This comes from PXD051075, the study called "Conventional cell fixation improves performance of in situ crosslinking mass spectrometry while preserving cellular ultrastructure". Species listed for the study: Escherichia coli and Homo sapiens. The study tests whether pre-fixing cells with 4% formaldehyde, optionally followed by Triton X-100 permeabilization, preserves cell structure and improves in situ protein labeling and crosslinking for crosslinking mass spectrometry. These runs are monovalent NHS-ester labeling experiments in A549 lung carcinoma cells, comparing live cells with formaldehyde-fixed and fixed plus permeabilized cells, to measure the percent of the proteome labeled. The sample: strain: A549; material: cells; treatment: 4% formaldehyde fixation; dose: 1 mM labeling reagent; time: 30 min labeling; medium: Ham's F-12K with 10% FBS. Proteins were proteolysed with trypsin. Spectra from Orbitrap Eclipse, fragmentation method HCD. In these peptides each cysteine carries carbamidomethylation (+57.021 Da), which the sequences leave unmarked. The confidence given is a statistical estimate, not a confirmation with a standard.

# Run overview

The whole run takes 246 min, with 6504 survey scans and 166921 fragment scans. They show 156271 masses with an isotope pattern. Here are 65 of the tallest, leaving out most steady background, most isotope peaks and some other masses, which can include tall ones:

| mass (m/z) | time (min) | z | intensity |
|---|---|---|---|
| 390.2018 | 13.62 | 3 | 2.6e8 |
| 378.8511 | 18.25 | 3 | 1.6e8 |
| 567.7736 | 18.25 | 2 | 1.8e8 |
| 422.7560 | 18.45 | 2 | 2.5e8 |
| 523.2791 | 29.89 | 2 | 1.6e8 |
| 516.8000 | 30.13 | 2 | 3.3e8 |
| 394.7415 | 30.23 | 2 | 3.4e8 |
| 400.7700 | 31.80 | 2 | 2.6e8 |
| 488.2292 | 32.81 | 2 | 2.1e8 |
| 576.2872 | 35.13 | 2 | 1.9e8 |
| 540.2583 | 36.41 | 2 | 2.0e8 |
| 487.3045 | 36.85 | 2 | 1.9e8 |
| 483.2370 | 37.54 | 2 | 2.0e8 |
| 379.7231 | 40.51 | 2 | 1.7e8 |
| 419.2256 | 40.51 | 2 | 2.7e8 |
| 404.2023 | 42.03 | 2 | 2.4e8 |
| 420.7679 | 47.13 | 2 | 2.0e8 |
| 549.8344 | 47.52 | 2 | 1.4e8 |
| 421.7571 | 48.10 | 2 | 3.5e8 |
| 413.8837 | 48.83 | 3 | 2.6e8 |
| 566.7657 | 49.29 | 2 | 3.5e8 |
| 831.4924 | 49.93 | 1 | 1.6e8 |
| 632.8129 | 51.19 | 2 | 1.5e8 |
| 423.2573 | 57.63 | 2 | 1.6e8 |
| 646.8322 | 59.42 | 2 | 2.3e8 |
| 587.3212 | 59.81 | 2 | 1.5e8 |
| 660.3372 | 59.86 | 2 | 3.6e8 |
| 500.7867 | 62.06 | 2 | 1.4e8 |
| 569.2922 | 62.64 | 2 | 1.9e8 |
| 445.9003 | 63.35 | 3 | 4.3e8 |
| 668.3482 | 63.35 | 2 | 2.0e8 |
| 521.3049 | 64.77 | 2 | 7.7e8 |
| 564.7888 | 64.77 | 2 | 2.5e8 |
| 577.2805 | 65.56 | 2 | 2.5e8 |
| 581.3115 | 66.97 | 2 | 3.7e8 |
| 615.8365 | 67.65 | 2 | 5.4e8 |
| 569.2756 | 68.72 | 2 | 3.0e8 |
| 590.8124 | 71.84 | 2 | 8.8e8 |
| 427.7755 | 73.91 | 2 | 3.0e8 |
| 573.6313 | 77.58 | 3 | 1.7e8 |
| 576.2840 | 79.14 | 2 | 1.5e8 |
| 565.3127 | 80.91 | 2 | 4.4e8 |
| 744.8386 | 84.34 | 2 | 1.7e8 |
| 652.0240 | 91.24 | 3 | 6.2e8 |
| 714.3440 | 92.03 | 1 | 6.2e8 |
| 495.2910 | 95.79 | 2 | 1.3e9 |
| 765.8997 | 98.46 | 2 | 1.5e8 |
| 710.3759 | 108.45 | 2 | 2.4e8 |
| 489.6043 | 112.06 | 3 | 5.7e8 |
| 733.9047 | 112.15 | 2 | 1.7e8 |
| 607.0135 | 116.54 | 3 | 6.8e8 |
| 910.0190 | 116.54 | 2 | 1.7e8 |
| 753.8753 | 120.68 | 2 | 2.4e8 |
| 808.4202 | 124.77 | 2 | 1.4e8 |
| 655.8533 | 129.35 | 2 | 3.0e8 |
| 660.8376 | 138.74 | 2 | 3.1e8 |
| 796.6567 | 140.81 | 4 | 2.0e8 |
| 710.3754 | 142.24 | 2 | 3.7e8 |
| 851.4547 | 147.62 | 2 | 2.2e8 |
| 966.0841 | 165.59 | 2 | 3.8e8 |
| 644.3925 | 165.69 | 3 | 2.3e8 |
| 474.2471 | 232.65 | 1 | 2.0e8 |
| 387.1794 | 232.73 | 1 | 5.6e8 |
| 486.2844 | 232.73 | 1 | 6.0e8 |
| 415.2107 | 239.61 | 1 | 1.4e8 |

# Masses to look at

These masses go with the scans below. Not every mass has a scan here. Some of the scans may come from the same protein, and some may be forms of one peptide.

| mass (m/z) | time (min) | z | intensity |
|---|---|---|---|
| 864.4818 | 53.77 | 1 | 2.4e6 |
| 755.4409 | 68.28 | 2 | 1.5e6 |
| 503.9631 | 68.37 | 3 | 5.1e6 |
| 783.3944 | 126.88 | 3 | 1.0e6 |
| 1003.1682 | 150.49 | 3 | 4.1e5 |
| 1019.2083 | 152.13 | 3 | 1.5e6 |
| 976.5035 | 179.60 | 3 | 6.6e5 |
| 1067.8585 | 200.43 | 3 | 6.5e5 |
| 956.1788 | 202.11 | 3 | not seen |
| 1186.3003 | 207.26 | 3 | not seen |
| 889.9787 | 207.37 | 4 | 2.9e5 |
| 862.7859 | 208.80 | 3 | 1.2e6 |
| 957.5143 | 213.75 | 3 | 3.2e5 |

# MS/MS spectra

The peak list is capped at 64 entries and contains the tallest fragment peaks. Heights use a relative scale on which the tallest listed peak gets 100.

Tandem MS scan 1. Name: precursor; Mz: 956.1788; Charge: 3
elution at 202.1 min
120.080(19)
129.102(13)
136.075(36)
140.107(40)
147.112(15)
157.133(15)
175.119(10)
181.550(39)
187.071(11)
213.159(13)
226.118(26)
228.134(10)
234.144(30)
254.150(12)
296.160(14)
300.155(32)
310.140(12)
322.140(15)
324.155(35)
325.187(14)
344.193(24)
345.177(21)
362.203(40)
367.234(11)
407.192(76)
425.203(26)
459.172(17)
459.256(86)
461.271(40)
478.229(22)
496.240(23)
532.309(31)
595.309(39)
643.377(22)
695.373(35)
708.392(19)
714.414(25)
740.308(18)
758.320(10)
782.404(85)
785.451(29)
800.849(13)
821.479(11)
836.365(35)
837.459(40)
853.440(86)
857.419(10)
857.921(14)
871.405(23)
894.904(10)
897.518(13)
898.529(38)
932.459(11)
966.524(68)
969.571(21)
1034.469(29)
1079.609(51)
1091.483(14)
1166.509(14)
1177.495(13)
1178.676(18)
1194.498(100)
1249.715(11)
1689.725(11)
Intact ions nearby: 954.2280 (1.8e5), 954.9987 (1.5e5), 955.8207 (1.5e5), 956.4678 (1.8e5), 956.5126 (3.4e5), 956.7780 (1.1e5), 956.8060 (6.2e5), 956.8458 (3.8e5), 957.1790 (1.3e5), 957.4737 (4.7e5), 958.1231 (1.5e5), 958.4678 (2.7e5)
Marked peaks:
* 147.112 = y1+ +K
* 234.144 = y2+ +S
* 362.203 = y3+ +Q
* 459.256 = y4+ +P
* 643.377 = y5+ +K[Propionyl]
* 714.414 = y6+ +A
* 785.451 = y7+ +A
* 898.529 = y8+ +L
* 969.571 = y9+ +A
* 1091.483 = b10+
* 129.102 = y1-H2O+
* 344.193 = y3-H2O+
* 345.177 = y3-NH3+
* 325.187 = internal PQV
Possible sequences:
1. MSASQLEALCPQVINAALALAAK[Propionyl]PQSK, 0.40
Protein: Catenin alpha-1 (CTNNA1, P35221), if the peptide is right

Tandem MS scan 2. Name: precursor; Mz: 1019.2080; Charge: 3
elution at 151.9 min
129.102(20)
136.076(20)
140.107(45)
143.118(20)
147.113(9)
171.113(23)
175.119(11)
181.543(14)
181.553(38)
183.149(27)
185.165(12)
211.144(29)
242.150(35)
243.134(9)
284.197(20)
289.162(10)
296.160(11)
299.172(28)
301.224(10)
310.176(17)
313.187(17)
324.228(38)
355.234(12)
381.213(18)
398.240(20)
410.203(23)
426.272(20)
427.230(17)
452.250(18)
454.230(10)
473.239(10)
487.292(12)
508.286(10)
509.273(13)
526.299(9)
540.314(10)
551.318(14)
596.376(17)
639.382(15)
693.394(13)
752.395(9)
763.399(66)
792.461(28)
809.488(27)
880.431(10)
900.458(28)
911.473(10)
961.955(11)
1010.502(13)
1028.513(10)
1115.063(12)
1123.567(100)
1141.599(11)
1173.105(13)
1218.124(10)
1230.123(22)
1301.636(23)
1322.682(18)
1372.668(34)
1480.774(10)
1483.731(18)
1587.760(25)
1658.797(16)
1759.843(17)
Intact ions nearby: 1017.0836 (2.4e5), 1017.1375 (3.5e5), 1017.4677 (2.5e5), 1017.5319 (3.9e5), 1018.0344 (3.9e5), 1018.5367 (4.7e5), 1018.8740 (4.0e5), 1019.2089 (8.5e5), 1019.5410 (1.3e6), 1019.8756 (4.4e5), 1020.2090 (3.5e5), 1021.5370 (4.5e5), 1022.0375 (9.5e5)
Marked peaks:
* 147.113 = y1+ +K
* 310.176 = y2+ +Y
* 381.213 = y3+ +A
* 452.250 = y4+ +A
* 551.318 = y5+ +V
* 763.399 = y7+ +PD
* 900.458 = y8+ +H
* 1028.513 = y9+ +Q
* 1141.599 = y10+ +L
* 1301.636 = y11+ +C
* 1372.668 = y12+ +A
* 1587.760 = y14+ +SQ
* 1658.797 = y15+ +A
* 1759.843 = y16+ +T
* 880.431 = y16++
* 961.955 = y17++ +Y
* 1123.567 = y20++ +PIL
* 1173.105 = y21++ +V
* 1230.123 = y22++ +N
* 171.113 = b2+ +GI
* 284.197 = b3+ +L
* 596.376 = b5+ +QK[Propionyl]
* 809.488 = b7+ +NV
* 129.102 = y1-H2O+
* 1010.502 = y9-H2O+
* 1115.063 = y20-NH3++
* 693.394 = b6-NH3+
* 792.461 = b7-NH3+
* 639.382 = b11-H2O++
* 143.118 = a2+
* 183.149 = internal PI-CO
* 211.144 = internal PI
* 242.150 = internal LQ
* 299.172 = internal K[Propionyl]N
* 313.187 = internal QK[Propionyl]
* 324.228 = internal PIL
* 355.234 = internal ILQ
* 398.240 = internal K[Propionyl]NV
* 426.272 = internal LQK[Propionyl]
* 427.230 = internal QK[Propionyl]N
* 454.230 = internal PDVAA
* 487.292 = internal PILY
* 526.299 = internal QK[Propionyl]NV
* 540.314 = internal LQK[Propionyl]N
* 136.076 = imm. Y
Possible sequences:
1. GILQK[Propionyl]NVPILYTASQACLQHPDVAAYK selected as M+1, 0.90
Protein: Catenin alpha-1 (CTNNA1, P35221)

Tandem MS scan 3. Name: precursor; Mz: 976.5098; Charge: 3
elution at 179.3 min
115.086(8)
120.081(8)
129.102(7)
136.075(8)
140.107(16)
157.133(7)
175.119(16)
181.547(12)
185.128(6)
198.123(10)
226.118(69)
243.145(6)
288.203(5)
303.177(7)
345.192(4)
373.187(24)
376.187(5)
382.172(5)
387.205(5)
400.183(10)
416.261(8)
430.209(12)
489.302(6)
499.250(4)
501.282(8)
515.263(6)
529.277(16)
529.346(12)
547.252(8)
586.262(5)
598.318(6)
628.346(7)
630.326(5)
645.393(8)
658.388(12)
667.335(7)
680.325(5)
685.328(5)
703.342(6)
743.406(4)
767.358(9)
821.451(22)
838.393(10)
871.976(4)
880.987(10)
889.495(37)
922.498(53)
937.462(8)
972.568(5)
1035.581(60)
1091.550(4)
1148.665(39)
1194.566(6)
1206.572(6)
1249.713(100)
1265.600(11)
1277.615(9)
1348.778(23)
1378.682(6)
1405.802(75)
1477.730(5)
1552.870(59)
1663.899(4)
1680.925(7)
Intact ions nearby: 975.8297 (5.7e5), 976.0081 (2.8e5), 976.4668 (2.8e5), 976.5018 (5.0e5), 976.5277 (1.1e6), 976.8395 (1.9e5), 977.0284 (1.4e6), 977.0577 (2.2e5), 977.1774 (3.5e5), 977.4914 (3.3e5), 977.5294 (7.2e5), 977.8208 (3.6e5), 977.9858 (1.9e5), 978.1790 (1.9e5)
Marked peaks:
* 680.325 = y5+
* 767.358 = y6+ +S
* 838.393 = y7+ +A
* 937.462 = y8+ +V
* 1194.566 = y10+ +EQ
* 1265.600 = y11+ +A
* 1378.682 = y12+ +I
* 185.128 = b2+ +AI
* 387.205 = b4+ +MA
* 515.263 = b5+ +Q
* 628.346 = b6+ +L
* 129.102 = y1-H2O+
* 157.133 = a2+
* 120.081 = imm. F
Possible sequences:
1. AIMAQLPQEQK[Propionyl]AK[Propionyl]IAEQVASFQEEK, 0.30
Protein: Catenin alpha-1 (CTNNA1, P35221), if the peptide is right

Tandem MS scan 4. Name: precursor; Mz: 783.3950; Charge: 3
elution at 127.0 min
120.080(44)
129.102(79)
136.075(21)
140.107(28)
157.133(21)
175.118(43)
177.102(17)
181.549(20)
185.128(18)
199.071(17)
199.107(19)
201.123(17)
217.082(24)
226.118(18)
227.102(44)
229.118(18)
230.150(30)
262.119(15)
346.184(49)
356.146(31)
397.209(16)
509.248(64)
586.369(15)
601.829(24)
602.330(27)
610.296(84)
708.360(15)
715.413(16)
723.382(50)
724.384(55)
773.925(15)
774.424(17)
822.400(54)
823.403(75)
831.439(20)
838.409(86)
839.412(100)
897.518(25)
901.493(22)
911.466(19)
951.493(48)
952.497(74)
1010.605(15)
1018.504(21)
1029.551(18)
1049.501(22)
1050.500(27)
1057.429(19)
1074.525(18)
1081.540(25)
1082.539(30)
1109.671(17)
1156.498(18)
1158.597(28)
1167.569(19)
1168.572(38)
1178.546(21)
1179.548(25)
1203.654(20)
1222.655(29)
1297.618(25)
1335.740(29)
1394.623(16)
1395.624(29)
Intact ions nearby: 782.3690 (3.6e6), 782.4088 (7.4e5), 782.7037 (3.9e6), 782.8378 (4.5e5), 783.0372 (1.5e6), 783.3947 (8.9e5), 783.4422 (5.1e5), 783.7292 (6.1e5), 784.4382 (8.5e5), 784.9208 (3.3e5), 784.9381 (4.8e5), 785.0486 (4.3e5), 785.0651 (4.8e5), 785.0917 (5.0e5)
Marked peaks:
* 175.118 = y1+ +R
* 586.369 = y4+ +K[Propionyl]QV
* 715.413 = y5+ +E
* 901.493 = y6+ +W
* 1029.551 = y7+ +Q
* 1158.597 = y8+ +E
* 773.925 = y11++ +LFK
* 831.439 = y12++ +D
* 1018.504 = y15++ +ENM
* 1082.539 = y16++ +Q
* 185.128 = b2+ +LA
* 157.133 = a2+
* 120.080 = imm. F
* 774.424 = y11++ M+1
Possible sequences:
1. LAQENMDLFKEQWEK[Propionyl]QVR, 0.85
Protein: Catenin alpha-1 (CTNNA1, P35221)

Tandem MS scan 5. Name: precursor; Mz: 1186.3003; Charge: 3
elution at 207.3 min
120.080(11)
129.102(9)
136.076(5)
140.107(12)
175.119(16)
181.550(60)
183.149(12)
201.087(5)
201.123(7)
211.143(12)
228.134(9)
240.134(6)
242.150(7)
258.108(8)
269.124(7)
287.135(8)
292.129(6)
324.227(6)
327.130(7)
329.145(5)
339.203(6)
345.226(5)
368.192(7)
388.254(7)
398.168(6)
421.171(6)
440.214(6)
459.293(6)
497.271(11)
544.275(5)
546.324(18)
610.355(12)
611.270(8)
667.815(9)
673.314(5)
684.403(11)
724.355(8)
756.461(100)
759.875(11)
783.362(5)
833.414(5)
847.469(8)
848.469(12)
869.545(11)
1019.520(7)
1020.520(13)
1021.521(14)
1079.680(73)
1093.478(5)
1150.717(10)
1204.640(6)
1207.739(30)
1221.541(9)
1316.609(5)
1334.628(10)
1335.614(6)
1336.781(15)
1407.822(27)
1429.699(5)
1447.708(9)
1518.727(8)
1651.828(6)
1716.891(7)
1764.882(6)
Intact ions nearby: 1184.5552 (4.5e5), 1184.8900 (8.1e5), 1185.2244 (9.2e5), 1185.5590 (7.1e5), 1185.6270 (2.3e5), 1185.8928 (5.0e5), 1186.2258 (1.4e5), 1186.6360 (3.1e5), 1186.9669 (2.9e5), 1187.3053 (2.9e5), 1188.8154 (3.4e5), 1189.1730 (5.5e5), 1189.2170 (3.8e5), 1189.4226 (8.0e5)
Marked peaks:
* 388.254 = y3+ +QLK
* 459.293 = y4+ +A
* 546.324 = y5+ +S
* 756.461 = y7+ +PI
* 869.545 = y8+ +I
* 1079.680 = y10+ +PI
* 1150.717 = y11+ +A
* 1207.739 = y12+ +G
* 1336.781 = y13+ +E
* 1407.822 = y14+ +A
* 544.275 = b5+
* 673.314 = b6+ +E
* 1093.478 = b9+ +QYE
* 1221.541 = b10+ +Q
* 611.270 = b10++
* 1334.628 = b11+ +I
* 667.815 = b11++
* 1447.708 = b12+ +L
* 724.355 = b12++
* 1518.727 = b13+ +A
* 759.875 = b13++
* 833.414 = b14++ +F
* 1764.882 = b15+ +V
* 129.102 = y1-H2O+
* 327.130 = b3-H2O+
* 398.168 = b4-H2O+
* 783.362 = b7-H2O+
* 1316.609 = b11-H2O+
* 1429.699 = b12-H2O+
* 183.149 = internal PI-CO
* 201.087 = internal AE
* 201.123 = internal TV
* 211.143 = internal PI
* 228.134 = internal VQ
* 242.150 = internal QI
* 258.108 = internal EQ
* 269.124 = internal SQA-H2O
* 287.135 = internal SQA
* 292.129 = internal QY
* 324.227 = internal PII
* 329.145 = internal AEGA
* 339.203 = internal GAPI
* 421.171 = internal EQY
* 497.271 = internal PISAQ
* 610.355 = internal PISAQL
* 120.080 = imm. F
* 136.076 = imm. Y
Possible sequences:
1. ESQAKEQYEQILAFVQGTVAEGAPIIPISAQLK, 0.99
Protein: Eukaryotic translation initiation factor 2 subunit 3 (EIF2S3, P41091)

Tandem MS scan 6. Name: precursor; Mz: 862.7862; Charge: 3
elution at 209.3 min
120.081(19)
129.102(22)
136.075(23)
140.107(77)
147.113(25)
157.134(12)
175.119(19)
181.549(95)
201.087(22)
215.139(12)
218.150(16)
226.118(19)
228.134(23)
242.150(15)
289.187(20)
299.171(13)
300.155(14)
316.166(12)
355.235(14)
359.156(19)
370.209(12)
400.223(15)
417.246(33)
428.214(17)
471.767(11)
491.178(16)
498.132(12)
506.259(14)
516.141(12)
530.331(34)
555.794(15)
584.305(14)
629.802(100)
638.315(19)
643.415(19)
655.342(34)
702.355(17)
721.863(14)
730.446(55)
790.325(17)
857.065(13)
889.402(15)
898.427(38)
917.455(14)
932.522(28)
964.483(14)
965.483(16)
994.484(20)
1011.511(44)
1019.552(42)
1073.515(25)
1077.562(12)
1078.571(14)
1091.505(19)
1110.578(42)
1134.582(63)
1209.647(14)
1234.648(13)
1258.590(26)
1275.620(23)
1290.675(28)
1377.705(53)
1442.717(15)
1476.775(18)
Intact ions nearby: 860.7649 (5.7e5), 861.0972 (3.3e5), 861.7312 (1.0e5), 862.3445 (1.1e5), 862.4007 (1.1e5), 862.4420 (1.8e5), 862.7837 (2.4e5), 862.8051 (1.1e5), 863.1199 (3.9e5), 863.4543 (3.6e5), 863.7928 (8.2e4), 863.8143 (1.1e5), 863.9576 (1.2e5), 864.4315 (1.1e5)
Marked peaks:
* 147.113 = y1+ +K
* 218.150 = y2+ +A
* 289.187 = y3+ +A
* 417.246 = y4+ +Q
* 530.331 = y5+ +I
* 643.415 = y6+ +L
* 730.446 = y7+ +S
* 932.522 = y9+ +AM
* 1019.552 = y10+ +S
* 1134.582 = y11+ +D
* 1290.675 = y13+ +GV
* 1377.705 = y14+ +S
* 1476.775 = y15+ +V
* 201.087 = b2+ +AE
* 300.155 = b3+ +V
* 428.214 = b4+ +Q
* 655.342 = b6+ +NL
* 898.427 = b9+ +GGE
* 1011.511 = b10+ +L
* 1110.578 = b11+ +V
* 1209.647 = b12+ +V
* 129.102 = y1-H2O+
* 400.223 = y4-NH3+
* 638.315 = b6-NH3+
* 994.484 = b10-NH3+
* 228.134 = internal VQ
* 242.150 = internal IQ
* 355.235 = internal LIQ
* 359.156 = internal SGVD
Possible sequences:
1. AEVQNLGGELVVSGVDSAMSLIQAAK, 0.99
Protein: Catenin alpha-1 (CTNNA1, P35221)

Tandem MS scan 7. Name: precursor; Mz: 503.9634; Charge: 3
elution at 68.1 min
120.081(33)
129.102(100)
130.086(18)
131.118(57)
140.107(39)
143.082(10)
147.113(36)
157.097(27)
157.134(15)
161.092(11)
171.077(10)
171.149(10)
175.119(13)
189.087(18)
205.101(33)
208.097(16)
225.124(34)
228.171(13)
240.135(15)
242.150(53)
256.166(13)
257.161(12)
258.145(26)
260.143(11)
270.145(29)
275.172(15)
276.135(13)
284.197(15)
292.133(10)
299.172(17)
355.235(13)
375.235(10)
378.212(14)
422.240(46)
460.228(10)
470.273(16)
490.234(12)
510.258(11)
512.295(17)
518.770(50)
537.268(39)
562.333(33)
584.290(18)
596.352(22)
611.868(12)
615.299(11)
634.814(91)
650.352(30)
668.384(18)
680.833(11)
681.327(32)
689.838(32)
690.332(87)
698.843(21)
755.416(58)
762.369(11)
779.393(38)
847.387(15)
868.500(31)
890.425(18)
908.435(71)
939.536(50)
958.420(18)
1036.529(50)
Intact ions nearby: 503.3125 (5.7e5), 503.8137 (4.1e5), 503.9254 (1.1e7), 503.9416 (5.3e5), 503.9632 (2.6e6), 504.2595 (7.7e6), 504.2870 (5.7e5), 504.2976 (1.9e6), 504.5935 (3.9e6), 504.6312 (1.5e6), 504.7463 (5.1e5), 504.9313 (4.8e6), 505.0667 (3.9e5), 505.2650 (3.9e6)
Marked peaks:
* 175.119 = y1+ +R
* 375.235 = y3+ +TV
* 512.295 = y4+ +H
* 668.384 = y6+ +GV
* 755.416 = y7+ +S
* 378.212 = y7++
* 868.500 = y8+ +I
* 939.536 = y9+ +A
* 470.273 = y9++
* 562.333 = y10++ +K[Propionyl]
* 611.868 = y11++ +V
* 189.087 = b2+ +ST
* 257.161 = y2-NH3+
* 171.077 = b2-H2O+
* 270.145 = b3-H2O+
* 161.092 = a2+
* 240.135 = internal ISG-H2O
* 258.145 = internal ISG
* 355.235 = internal VK[Propionyl]A
Possible sequences:
1. STVVK[Propionyl]AISGVHTVR, 0.90
Protein: Eukaryotic translation initiation factor 2 subunit 3 (EIF2S3, P41091) (or a close relative)

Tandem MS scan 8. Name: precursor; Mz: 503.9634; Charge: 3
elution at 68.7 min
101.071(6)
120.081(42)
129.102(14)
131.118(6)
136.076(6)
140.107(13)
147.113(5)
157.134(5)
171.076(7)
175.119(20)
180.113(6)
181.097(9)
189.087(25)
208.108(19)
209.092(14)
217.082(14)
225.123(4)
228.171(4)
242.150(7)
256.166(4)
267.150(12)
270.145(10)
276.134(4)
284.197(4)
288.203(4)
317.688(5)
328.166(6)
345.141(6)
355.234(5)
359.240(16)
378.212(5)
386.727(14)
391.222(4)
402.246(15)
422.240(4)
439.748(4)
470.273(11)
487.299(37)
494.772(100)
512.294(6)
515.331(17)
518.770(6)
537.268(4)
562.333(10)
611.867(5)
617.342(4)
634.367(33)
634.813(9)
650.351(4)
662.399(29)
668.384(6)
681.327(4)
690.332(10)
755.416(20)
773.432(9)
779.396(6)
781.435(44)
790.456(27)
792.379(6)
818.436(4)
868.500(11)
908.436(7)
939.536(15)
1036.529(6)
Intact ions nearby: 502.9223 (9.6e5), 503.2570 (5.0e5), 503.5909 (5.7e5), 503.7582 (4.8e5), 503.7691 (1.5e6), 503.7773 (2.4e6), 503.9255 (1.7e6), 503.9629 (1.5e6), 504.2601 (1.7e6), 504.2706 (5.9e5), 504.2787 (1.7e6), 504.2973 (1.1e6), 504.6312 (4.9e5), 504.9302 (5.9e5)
Same precursor as scan 7. Recurring here: scan 7's y6+, y7+, y7++, y8+, y9+, y9++, y10++ and y11++.
Marked peaks:
* 175.119 = y1+ +R
* 512.294 = y4+ +HTV
* 668.384 = y6+ +GV
* 755.416 = y7+ +S
* 378.212 = y7++
* 868.500 = y8+ +I
* 939.536 = y9+ +A
* 470.273 = y9++
* 562.333 = y10++ +K[Propionyl]
* 611.867 = y11++ +V
* 189.087 = b2+ +ST
* 171.076 = b2-H2O+
* 270.145 = b3-H2O+
Possible sequences:
1. STVVK[Propionyl]AISGVHTVR, 0.90
Protein: Eukaryotic translation initiation factor 2 subunit 3 (EIF2S3, P41091) (or a close relative)

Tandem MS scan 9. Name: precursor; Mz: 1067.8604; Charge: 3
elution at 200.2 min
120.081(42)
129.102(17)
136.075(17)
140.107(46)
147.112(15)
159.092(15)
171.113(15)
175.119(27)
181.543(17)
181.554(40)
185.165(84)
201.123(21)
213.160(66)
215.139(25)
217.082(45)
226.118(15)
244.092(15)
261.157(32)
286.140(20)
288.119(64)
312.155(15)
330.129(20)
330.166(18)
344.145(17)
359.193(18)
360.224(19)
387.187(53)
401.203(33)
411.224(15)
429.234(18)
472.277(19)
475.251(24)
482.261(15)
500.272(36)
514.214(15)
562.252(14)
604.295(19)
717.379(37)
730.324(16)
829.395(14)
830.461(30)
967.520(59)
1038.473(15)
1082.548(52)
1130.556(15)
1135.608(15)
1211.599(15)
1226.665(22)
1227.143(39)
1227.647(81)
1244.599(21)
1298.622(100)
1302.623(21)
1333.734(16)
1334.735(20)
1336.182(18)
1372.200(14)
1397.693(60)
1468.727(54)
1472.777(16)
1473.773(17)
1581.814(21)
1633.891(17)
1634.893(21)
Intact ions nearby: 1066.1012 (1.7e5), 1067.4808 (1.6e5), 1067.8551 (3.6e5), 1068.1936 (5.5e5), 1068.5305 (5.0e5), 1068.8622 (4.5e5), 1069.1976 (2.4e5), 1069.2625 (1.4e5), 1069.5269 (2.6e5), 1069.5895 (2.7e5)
Marked peaks:
* 147.112 = y1+ +K
* 261.157 = y2+ +N
* 360.224 = y3+ +V
* 475.251 = y4+ +D
* 604.295 = y5+ +E
* 717.379 = y6+ +L
* 359.193 = y6++
* 830.461 = y7+ +I
* 967.520 = y8+ +H
* 1082.548 = y9+ +N[Deamidated]
* 1211.599 = y10+ +E
* 1298.622 = y11+ +S
* 1397.693 = y12+ +V
* 1468.727 = y13+ +A
* 1581.814 = y14+ +L
* 1244.599 = y22++
* 213.160 = b2+ +VL
* 429.234 = b4+ +TD
* 500.272 = b5+ +A
* 829.395 = b8+ +VDD
* 1130.556 = b11+ +ITS
* 129.102 = y1-H2O+
* 411.224 = b4-H2O+
* 482.261 = b5-H2O+
* 185.165 = a2+
* 472.277 = a5+
* 171.113 = internal AV
* 201.123 = internal SI
* 215.139 = internal LT
* 217.082 = internal TD
* 286.140 = internal DAV
* 288.119 = internal TDA
* 312.155 = internal LTD-H2O
* 330.129 = internal VDD
* 330.166 = internal LTD
* 344.145 = internal DDI
* 387.187 = internal TDAV
* 401.203 = internal LTDA
* 120.081 = imm. F
Possible sequences:
1. VLTDAVDDITSIDDFLAVSEN[Deamidated]HILEDVNK, 0.99
Protein: Catenin alpha-1 (CTNNA1, P35221)

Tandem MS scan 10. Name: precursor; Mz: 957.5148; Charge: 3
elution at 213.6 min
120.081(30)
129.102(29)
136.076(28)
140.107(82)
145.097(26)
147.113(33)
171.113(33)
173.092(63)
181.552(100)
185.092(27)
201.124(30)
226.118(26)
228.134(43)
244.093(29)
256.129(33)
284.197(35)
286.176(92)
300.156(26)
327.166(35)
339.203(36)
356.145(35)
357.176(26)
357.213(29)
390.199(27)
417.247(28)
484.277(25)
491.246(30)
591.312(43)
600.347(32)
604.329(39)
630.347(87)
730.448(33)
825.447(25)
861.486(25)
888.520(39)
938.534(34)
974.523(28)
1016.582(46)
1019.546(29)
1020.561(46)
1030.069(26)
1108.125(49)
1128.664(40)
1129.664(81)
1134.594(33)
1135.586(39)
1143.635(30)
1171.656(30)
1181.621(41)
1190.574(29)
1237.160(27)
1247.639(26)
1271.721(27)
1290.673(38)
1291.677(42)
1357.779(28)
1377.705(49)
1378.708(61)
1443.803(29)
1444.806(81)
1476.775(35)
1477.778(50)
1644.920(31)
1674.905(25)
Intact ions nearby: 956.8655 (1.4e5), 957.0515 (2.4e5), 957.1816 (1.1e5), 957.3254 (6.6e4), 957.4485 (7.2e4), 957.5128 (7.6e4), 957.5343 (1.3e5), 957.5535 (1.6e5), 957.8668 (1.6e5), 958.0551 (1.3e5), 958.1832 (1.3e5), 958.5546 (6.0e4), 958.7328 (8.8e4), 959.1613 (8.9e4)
Marked peaks:
* 147.113 = y1+ +K
* 145.097 = y3++ +AA
* 417.247 = y4+ +Q
* 730.448 = y7+ +SLI
* 861.486 = y8+ +M
* 1134.594 = y11+ +DSA
* 1290.673 = y13+ +GV
* 1377.705 = y14+ +S
* 1476.775 = y15+ +V
* 284.197 = b2+ +VK[Propionyl]
* 484.277 = b4+ +AE
* 825.447 = b7+ +VQN
* 938.534 = b8+ +L
* 1181.621 = b11+ +GGE
* 591.312 = b11++
* 129.102 = y1-H2O+
* 201.124 = y2-NH3+
* 357.213 = y7-NH3++
* 1135.586 = y23-NH3++
* 228.134 = internal LGG
* 244.093 = internal GGE
* 286.176 = internal VVS
* 300.156 = internal AEV
* 357.176 = internal EVQ
* 1291.677 = y13+ M+1
* 1378.708 = y14+ M+1
* 1477.778 = y15+ M+1
Possible sequences:
1. VK[Propionyl]AEVQNLGGELVVSGVDSAMSLIQAAK selected as M+1, 0.90
Protein: Catenin alpha-1 (CTNNA1, P35221)

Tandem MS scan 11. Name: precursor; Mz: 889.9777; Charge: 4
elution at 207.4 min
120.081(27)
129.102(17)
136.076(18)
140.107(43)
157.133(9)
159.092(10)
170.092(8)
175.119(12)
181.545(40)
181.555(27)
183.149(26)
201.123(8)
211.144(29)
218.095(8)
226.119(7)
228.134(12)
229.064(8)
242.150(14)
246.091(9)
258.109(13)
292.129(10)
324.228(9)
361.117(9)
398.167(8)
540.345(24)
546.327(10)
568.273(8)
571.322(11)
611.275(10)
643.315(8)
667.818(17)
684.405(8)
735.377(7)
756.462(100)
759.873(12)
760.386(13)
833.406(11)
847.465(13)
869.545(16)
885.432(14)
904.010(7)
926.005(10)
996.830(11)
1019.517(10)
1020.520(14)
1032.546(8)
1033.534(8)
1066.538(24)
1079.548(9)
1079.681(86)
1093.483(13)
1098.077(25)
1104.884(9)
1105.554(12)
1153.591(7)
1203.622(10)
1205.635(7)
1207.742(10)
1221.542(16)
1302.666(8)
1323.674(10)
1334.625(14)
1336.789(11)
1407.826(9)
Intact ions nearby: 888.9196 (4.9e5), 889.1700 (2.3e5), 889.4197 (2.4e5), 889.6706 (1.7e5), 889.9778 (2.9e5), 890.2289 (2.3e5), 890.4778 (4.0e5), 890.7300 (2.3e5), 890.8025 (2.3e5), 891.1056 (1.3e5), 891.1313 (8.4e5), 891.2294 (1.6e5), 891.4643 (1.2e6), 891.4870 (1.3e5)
The same neutral mass as scan 5, in a different charge state and at about the same time. The peaks in common include that scan's b14++, y5+, y7+, y8+, y10+, y12+, y13+ and y14+.
Marked peaks:
* 546.327 = y5+
* 756.462 = y7+ +PI
* 869.545 = y8+ +I
* 1079.681 = y10+ +PI
* 540.345 = y10++
* 1207.742 = y12+ +GA
* 1336.789 = y13+ +E
* 1407.826 = y14+ +A
* 1093.483 = b9+
* 1221.542 = b10+ +Q
* 611.275 = b10++
* 1334.625 = b11+ +I
* 667.818 = b11++
* 759.873 = b13++ +LA
* 833.406 = b14++ +F
* 129.102 = y1-H2O+
* 398.167 = b4-H2O+
* 1066.538 = b19-H2O++
* 183.149 = internal PI-CO
* 201.123 = internal TV
* 211.144 = internal PI
* 226.119 = internal GAP
* 228.134 = internal VQ
* 242.150 = internal QI
* 258.109 = internal EQ
* 292.129 = internal QY
* 324.228 = internal PII
* 120.081 = imm. F
* 136.076 = imm. Y
Possible sequences:
1. ESQAKEQYEQILAFVQGTVAEGAPIIPISAQLK, 0.90
Protein: Eukaryotic translation initiation factor 2 subunit 3 (EIF2S3, P41091)

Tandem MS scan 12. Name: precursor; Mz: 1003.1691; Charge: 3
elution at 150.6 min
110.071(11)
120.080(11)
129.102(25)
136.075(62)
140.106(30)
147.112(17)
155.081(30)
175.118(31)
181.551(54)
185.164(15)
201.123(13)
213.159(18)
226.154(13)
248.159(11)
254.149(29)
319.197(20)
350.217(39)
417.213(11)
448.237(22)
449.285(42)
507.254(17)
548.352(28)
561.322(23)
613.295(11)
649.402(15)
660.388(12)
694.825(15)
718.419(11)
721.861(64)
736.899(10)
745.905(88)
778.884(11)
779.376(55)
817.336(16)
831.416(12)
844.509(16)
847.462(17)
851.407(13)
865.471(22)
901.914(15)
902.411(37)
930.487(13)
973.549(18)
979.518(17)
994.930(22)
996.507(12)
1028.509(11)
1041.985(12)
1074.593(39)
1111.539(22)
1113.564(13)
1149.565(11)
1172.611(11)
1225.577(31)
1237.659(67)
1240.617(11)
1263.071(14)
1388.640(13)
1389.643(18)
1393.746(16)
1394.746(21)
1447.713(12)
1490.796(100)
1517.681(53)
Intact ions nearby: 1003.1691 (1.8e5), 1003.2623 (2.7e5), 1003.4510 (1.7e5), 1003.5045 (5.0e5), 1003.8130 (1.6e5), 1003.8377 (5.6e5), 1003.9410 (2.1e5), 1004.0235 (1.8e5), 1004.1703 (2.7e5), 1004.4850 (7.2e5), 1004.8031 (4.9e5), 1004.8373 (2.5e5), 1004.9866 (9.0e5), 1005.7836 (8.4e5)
Marked peaks:
* 147.112 = y1+ +K
* 248.159 = y2+ +T
* 319.197 = y3+ +A
* 448.237 = y4+ +E
* 561.322 = y5+ +L
* 660.388 = y6+ +V
* 844.509 = y7+ +K[Propionyl]
* 973.549 = y8+ +E
* 1074.593 = y9+ +T
* 1237.659 = y10+ +Y
* 1393.746 = y12+ +GV
* 1490.796 = y13+ +P
* 745.905 = y13++
* 213.159 = b2+ +VI
* 350.217 = b3+ +H
* 449.285 = b4+ +V
* 548.352 = b5+ +V
* 649.402 = b6+ +T
* 865.471 = b8+ +SE
* 996.507 = b9+ +M
* 1111.539 = b10+ +D
* 1225.577 = b11+ +N
* 613.295 = b11++
* 1388.640 = b12+ +Y
* 694.825 = b12++
* 1517.681 = b13+ +E
* 129.102 = y1-H2O+
* 736.899 = y13-H2O++
* 1389.643 = y24-NH3++
* 718.419 = b7-H2O+
* 847.462 = b8-H2O+
* 185.164 = a2+
* 155.081 = internal PG
* 201.123 = internal VT
* 254.149 = internal PGV
* 417.213 = internal PGVY
* 110.071 = imm. H
* 136.075 = imm. Y
* 1394.746 = y12+ M+1
Possible sequences:
1. VIHVVTSEMDNYEPGVYTEK[Propionyl]VLEATK, 0.90
Protein: Catenin alpha-1 (CTNNA1, P35221)

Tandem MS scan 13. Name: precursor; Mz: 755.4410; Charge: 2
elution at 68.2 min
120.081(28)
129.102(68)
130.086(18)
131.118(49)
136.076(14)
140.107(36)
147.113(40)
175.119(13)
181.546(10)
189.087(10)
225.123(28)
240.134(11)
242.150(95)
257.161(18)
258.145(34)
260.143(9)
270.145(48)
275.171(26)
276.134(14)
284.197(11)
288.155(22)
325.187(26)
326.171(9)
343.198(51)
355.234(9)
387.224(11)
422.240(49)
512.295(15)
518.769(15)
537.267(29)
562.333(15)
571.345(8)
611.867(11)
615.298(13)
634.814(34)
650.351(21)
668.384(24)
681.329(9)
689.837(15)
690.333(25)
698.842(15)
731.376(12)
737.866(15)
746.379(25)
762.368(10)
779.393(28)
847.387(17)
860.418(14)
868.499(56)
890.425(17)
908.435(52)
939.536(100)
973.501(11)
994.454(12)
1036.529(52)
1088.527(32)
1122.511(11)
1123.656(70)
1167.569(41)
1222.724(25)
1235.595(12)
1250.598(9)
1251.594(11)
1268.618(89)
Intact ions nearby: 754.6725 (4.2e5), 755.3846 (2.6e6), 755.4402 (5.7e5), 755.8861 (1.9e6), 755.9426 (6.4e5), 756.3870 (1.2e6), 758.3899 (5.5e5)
Same neutral mass as scan 7, in a different charge state and at about the same time. Shared peaks include scan 7's b2+, y1+, y4+, y6+, y8+, y9+, y10++ and y11++.
Marked peaks:
* 175.119 = y1+ +R
* 512.295 = y4+ +HTV
* 668.384 = y6+ +GV
* 868.499 = y8+ +IS
* 939.536 = y9+ +A
* 1123.656 = y10+ +K[Propionyl]
* 562.333 = y10++
* 1222.724 = y11+ +V
* 611.867 = y11++
* 189.087 = b2+ +ST
* 288.155 = b3+ +V
* 387.224 = b4+ +V
* 571.345 = b5+ +K[Propionyl]
* 257.161 = y2-NH3+
* 270.145 = b3-H2O+
* 240.134 = internal ISG-H2O
* 258.145 = internal ISG
* 355.234 = internal VK[Propionyl]A
Possible sequences:
1. STVVK[Propionyl]AISGVHTVR, 0.90
Protein: Eukaryotic translation initiation factor 2 subunit 3 (EIF2S3, P41091) (or a close relative)

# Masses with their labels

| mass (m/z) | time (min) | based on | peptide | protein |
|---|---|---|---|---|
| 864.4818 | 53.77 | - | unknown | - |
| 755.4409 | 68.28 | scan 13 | STVVK[Propionyl]AISGVHTVR | EIF2S3 (or a close relative) |
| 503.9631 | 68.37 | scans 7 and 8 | STVVK[Propionyl]AISGVHTVR | EIF2S3 (or a close relative) |
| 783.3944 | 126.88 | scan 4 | LAQENMDLFKEQWEK[Propionyl]QVR | CTNNA1 |
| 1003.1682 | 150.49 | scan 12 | VIHVVTSEMDNYEPGVYTEK[Propionyl]VLEATK | CTNNA1 |
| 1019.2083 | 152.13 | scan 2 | GILQK[Propionyl]NVPILYTASQACLQHPDVAAYK selected as M+1 | CTNNA1 |
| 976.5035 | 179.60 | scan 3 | AIMAQLPQEQK[Propionyl]AK[Propionyl]IAEQVASFQEEK (only a guess) | CTNNA1, if the peptide is right |
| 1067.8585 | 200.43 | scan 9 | VLTDAVDDITSIDDFLAVSEN[Deamidated]HILEDVNK | CTNNA1 |
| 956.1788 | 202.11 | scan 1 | MSASQLEALCPQVINAALALAAK[Propionyl]PQSK (only a guess) | CTNNA1, if the peptide is right |
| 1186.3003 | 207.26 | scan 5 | ESQAKEQYEQILAFVQGTVAEGAPIIPISAQLK | EIF2S3 |
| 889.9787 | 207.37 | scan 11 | ESQAKEQYEQILAFVQGTVAEGAPIIPISAQLK | EIF2S3 |
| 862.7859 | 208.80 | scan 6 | AEVQNLGGELVVSGVDSAMSLIQAAK | CTNNA1 |
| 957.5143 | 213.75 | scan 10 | VK[Propionyl]AEVQNLGGELVVSGVDSAMSLIQAAK selected as M+1 | CTNNA1 |

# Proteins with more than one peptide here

- Scans 2, 4, 6, 9, 10 and 12: 6 peptides of Catenin alpha-1 (CTNNA1, P35221). These scans cover residues 212-238, 479-525, 552-577 and 796-823 of its 906 residues. Scans 1 and 3 may belong here too.
- Scans 5, 7, 8, 11 and 13: 2 peptides of Eukaryotic translation initiation factor 2 subunit 3 (EIF2S3, P41091). These scans cover residues 55-68 and 197-229 of its 472 residues. 1 of the peptides could also come from a close relative.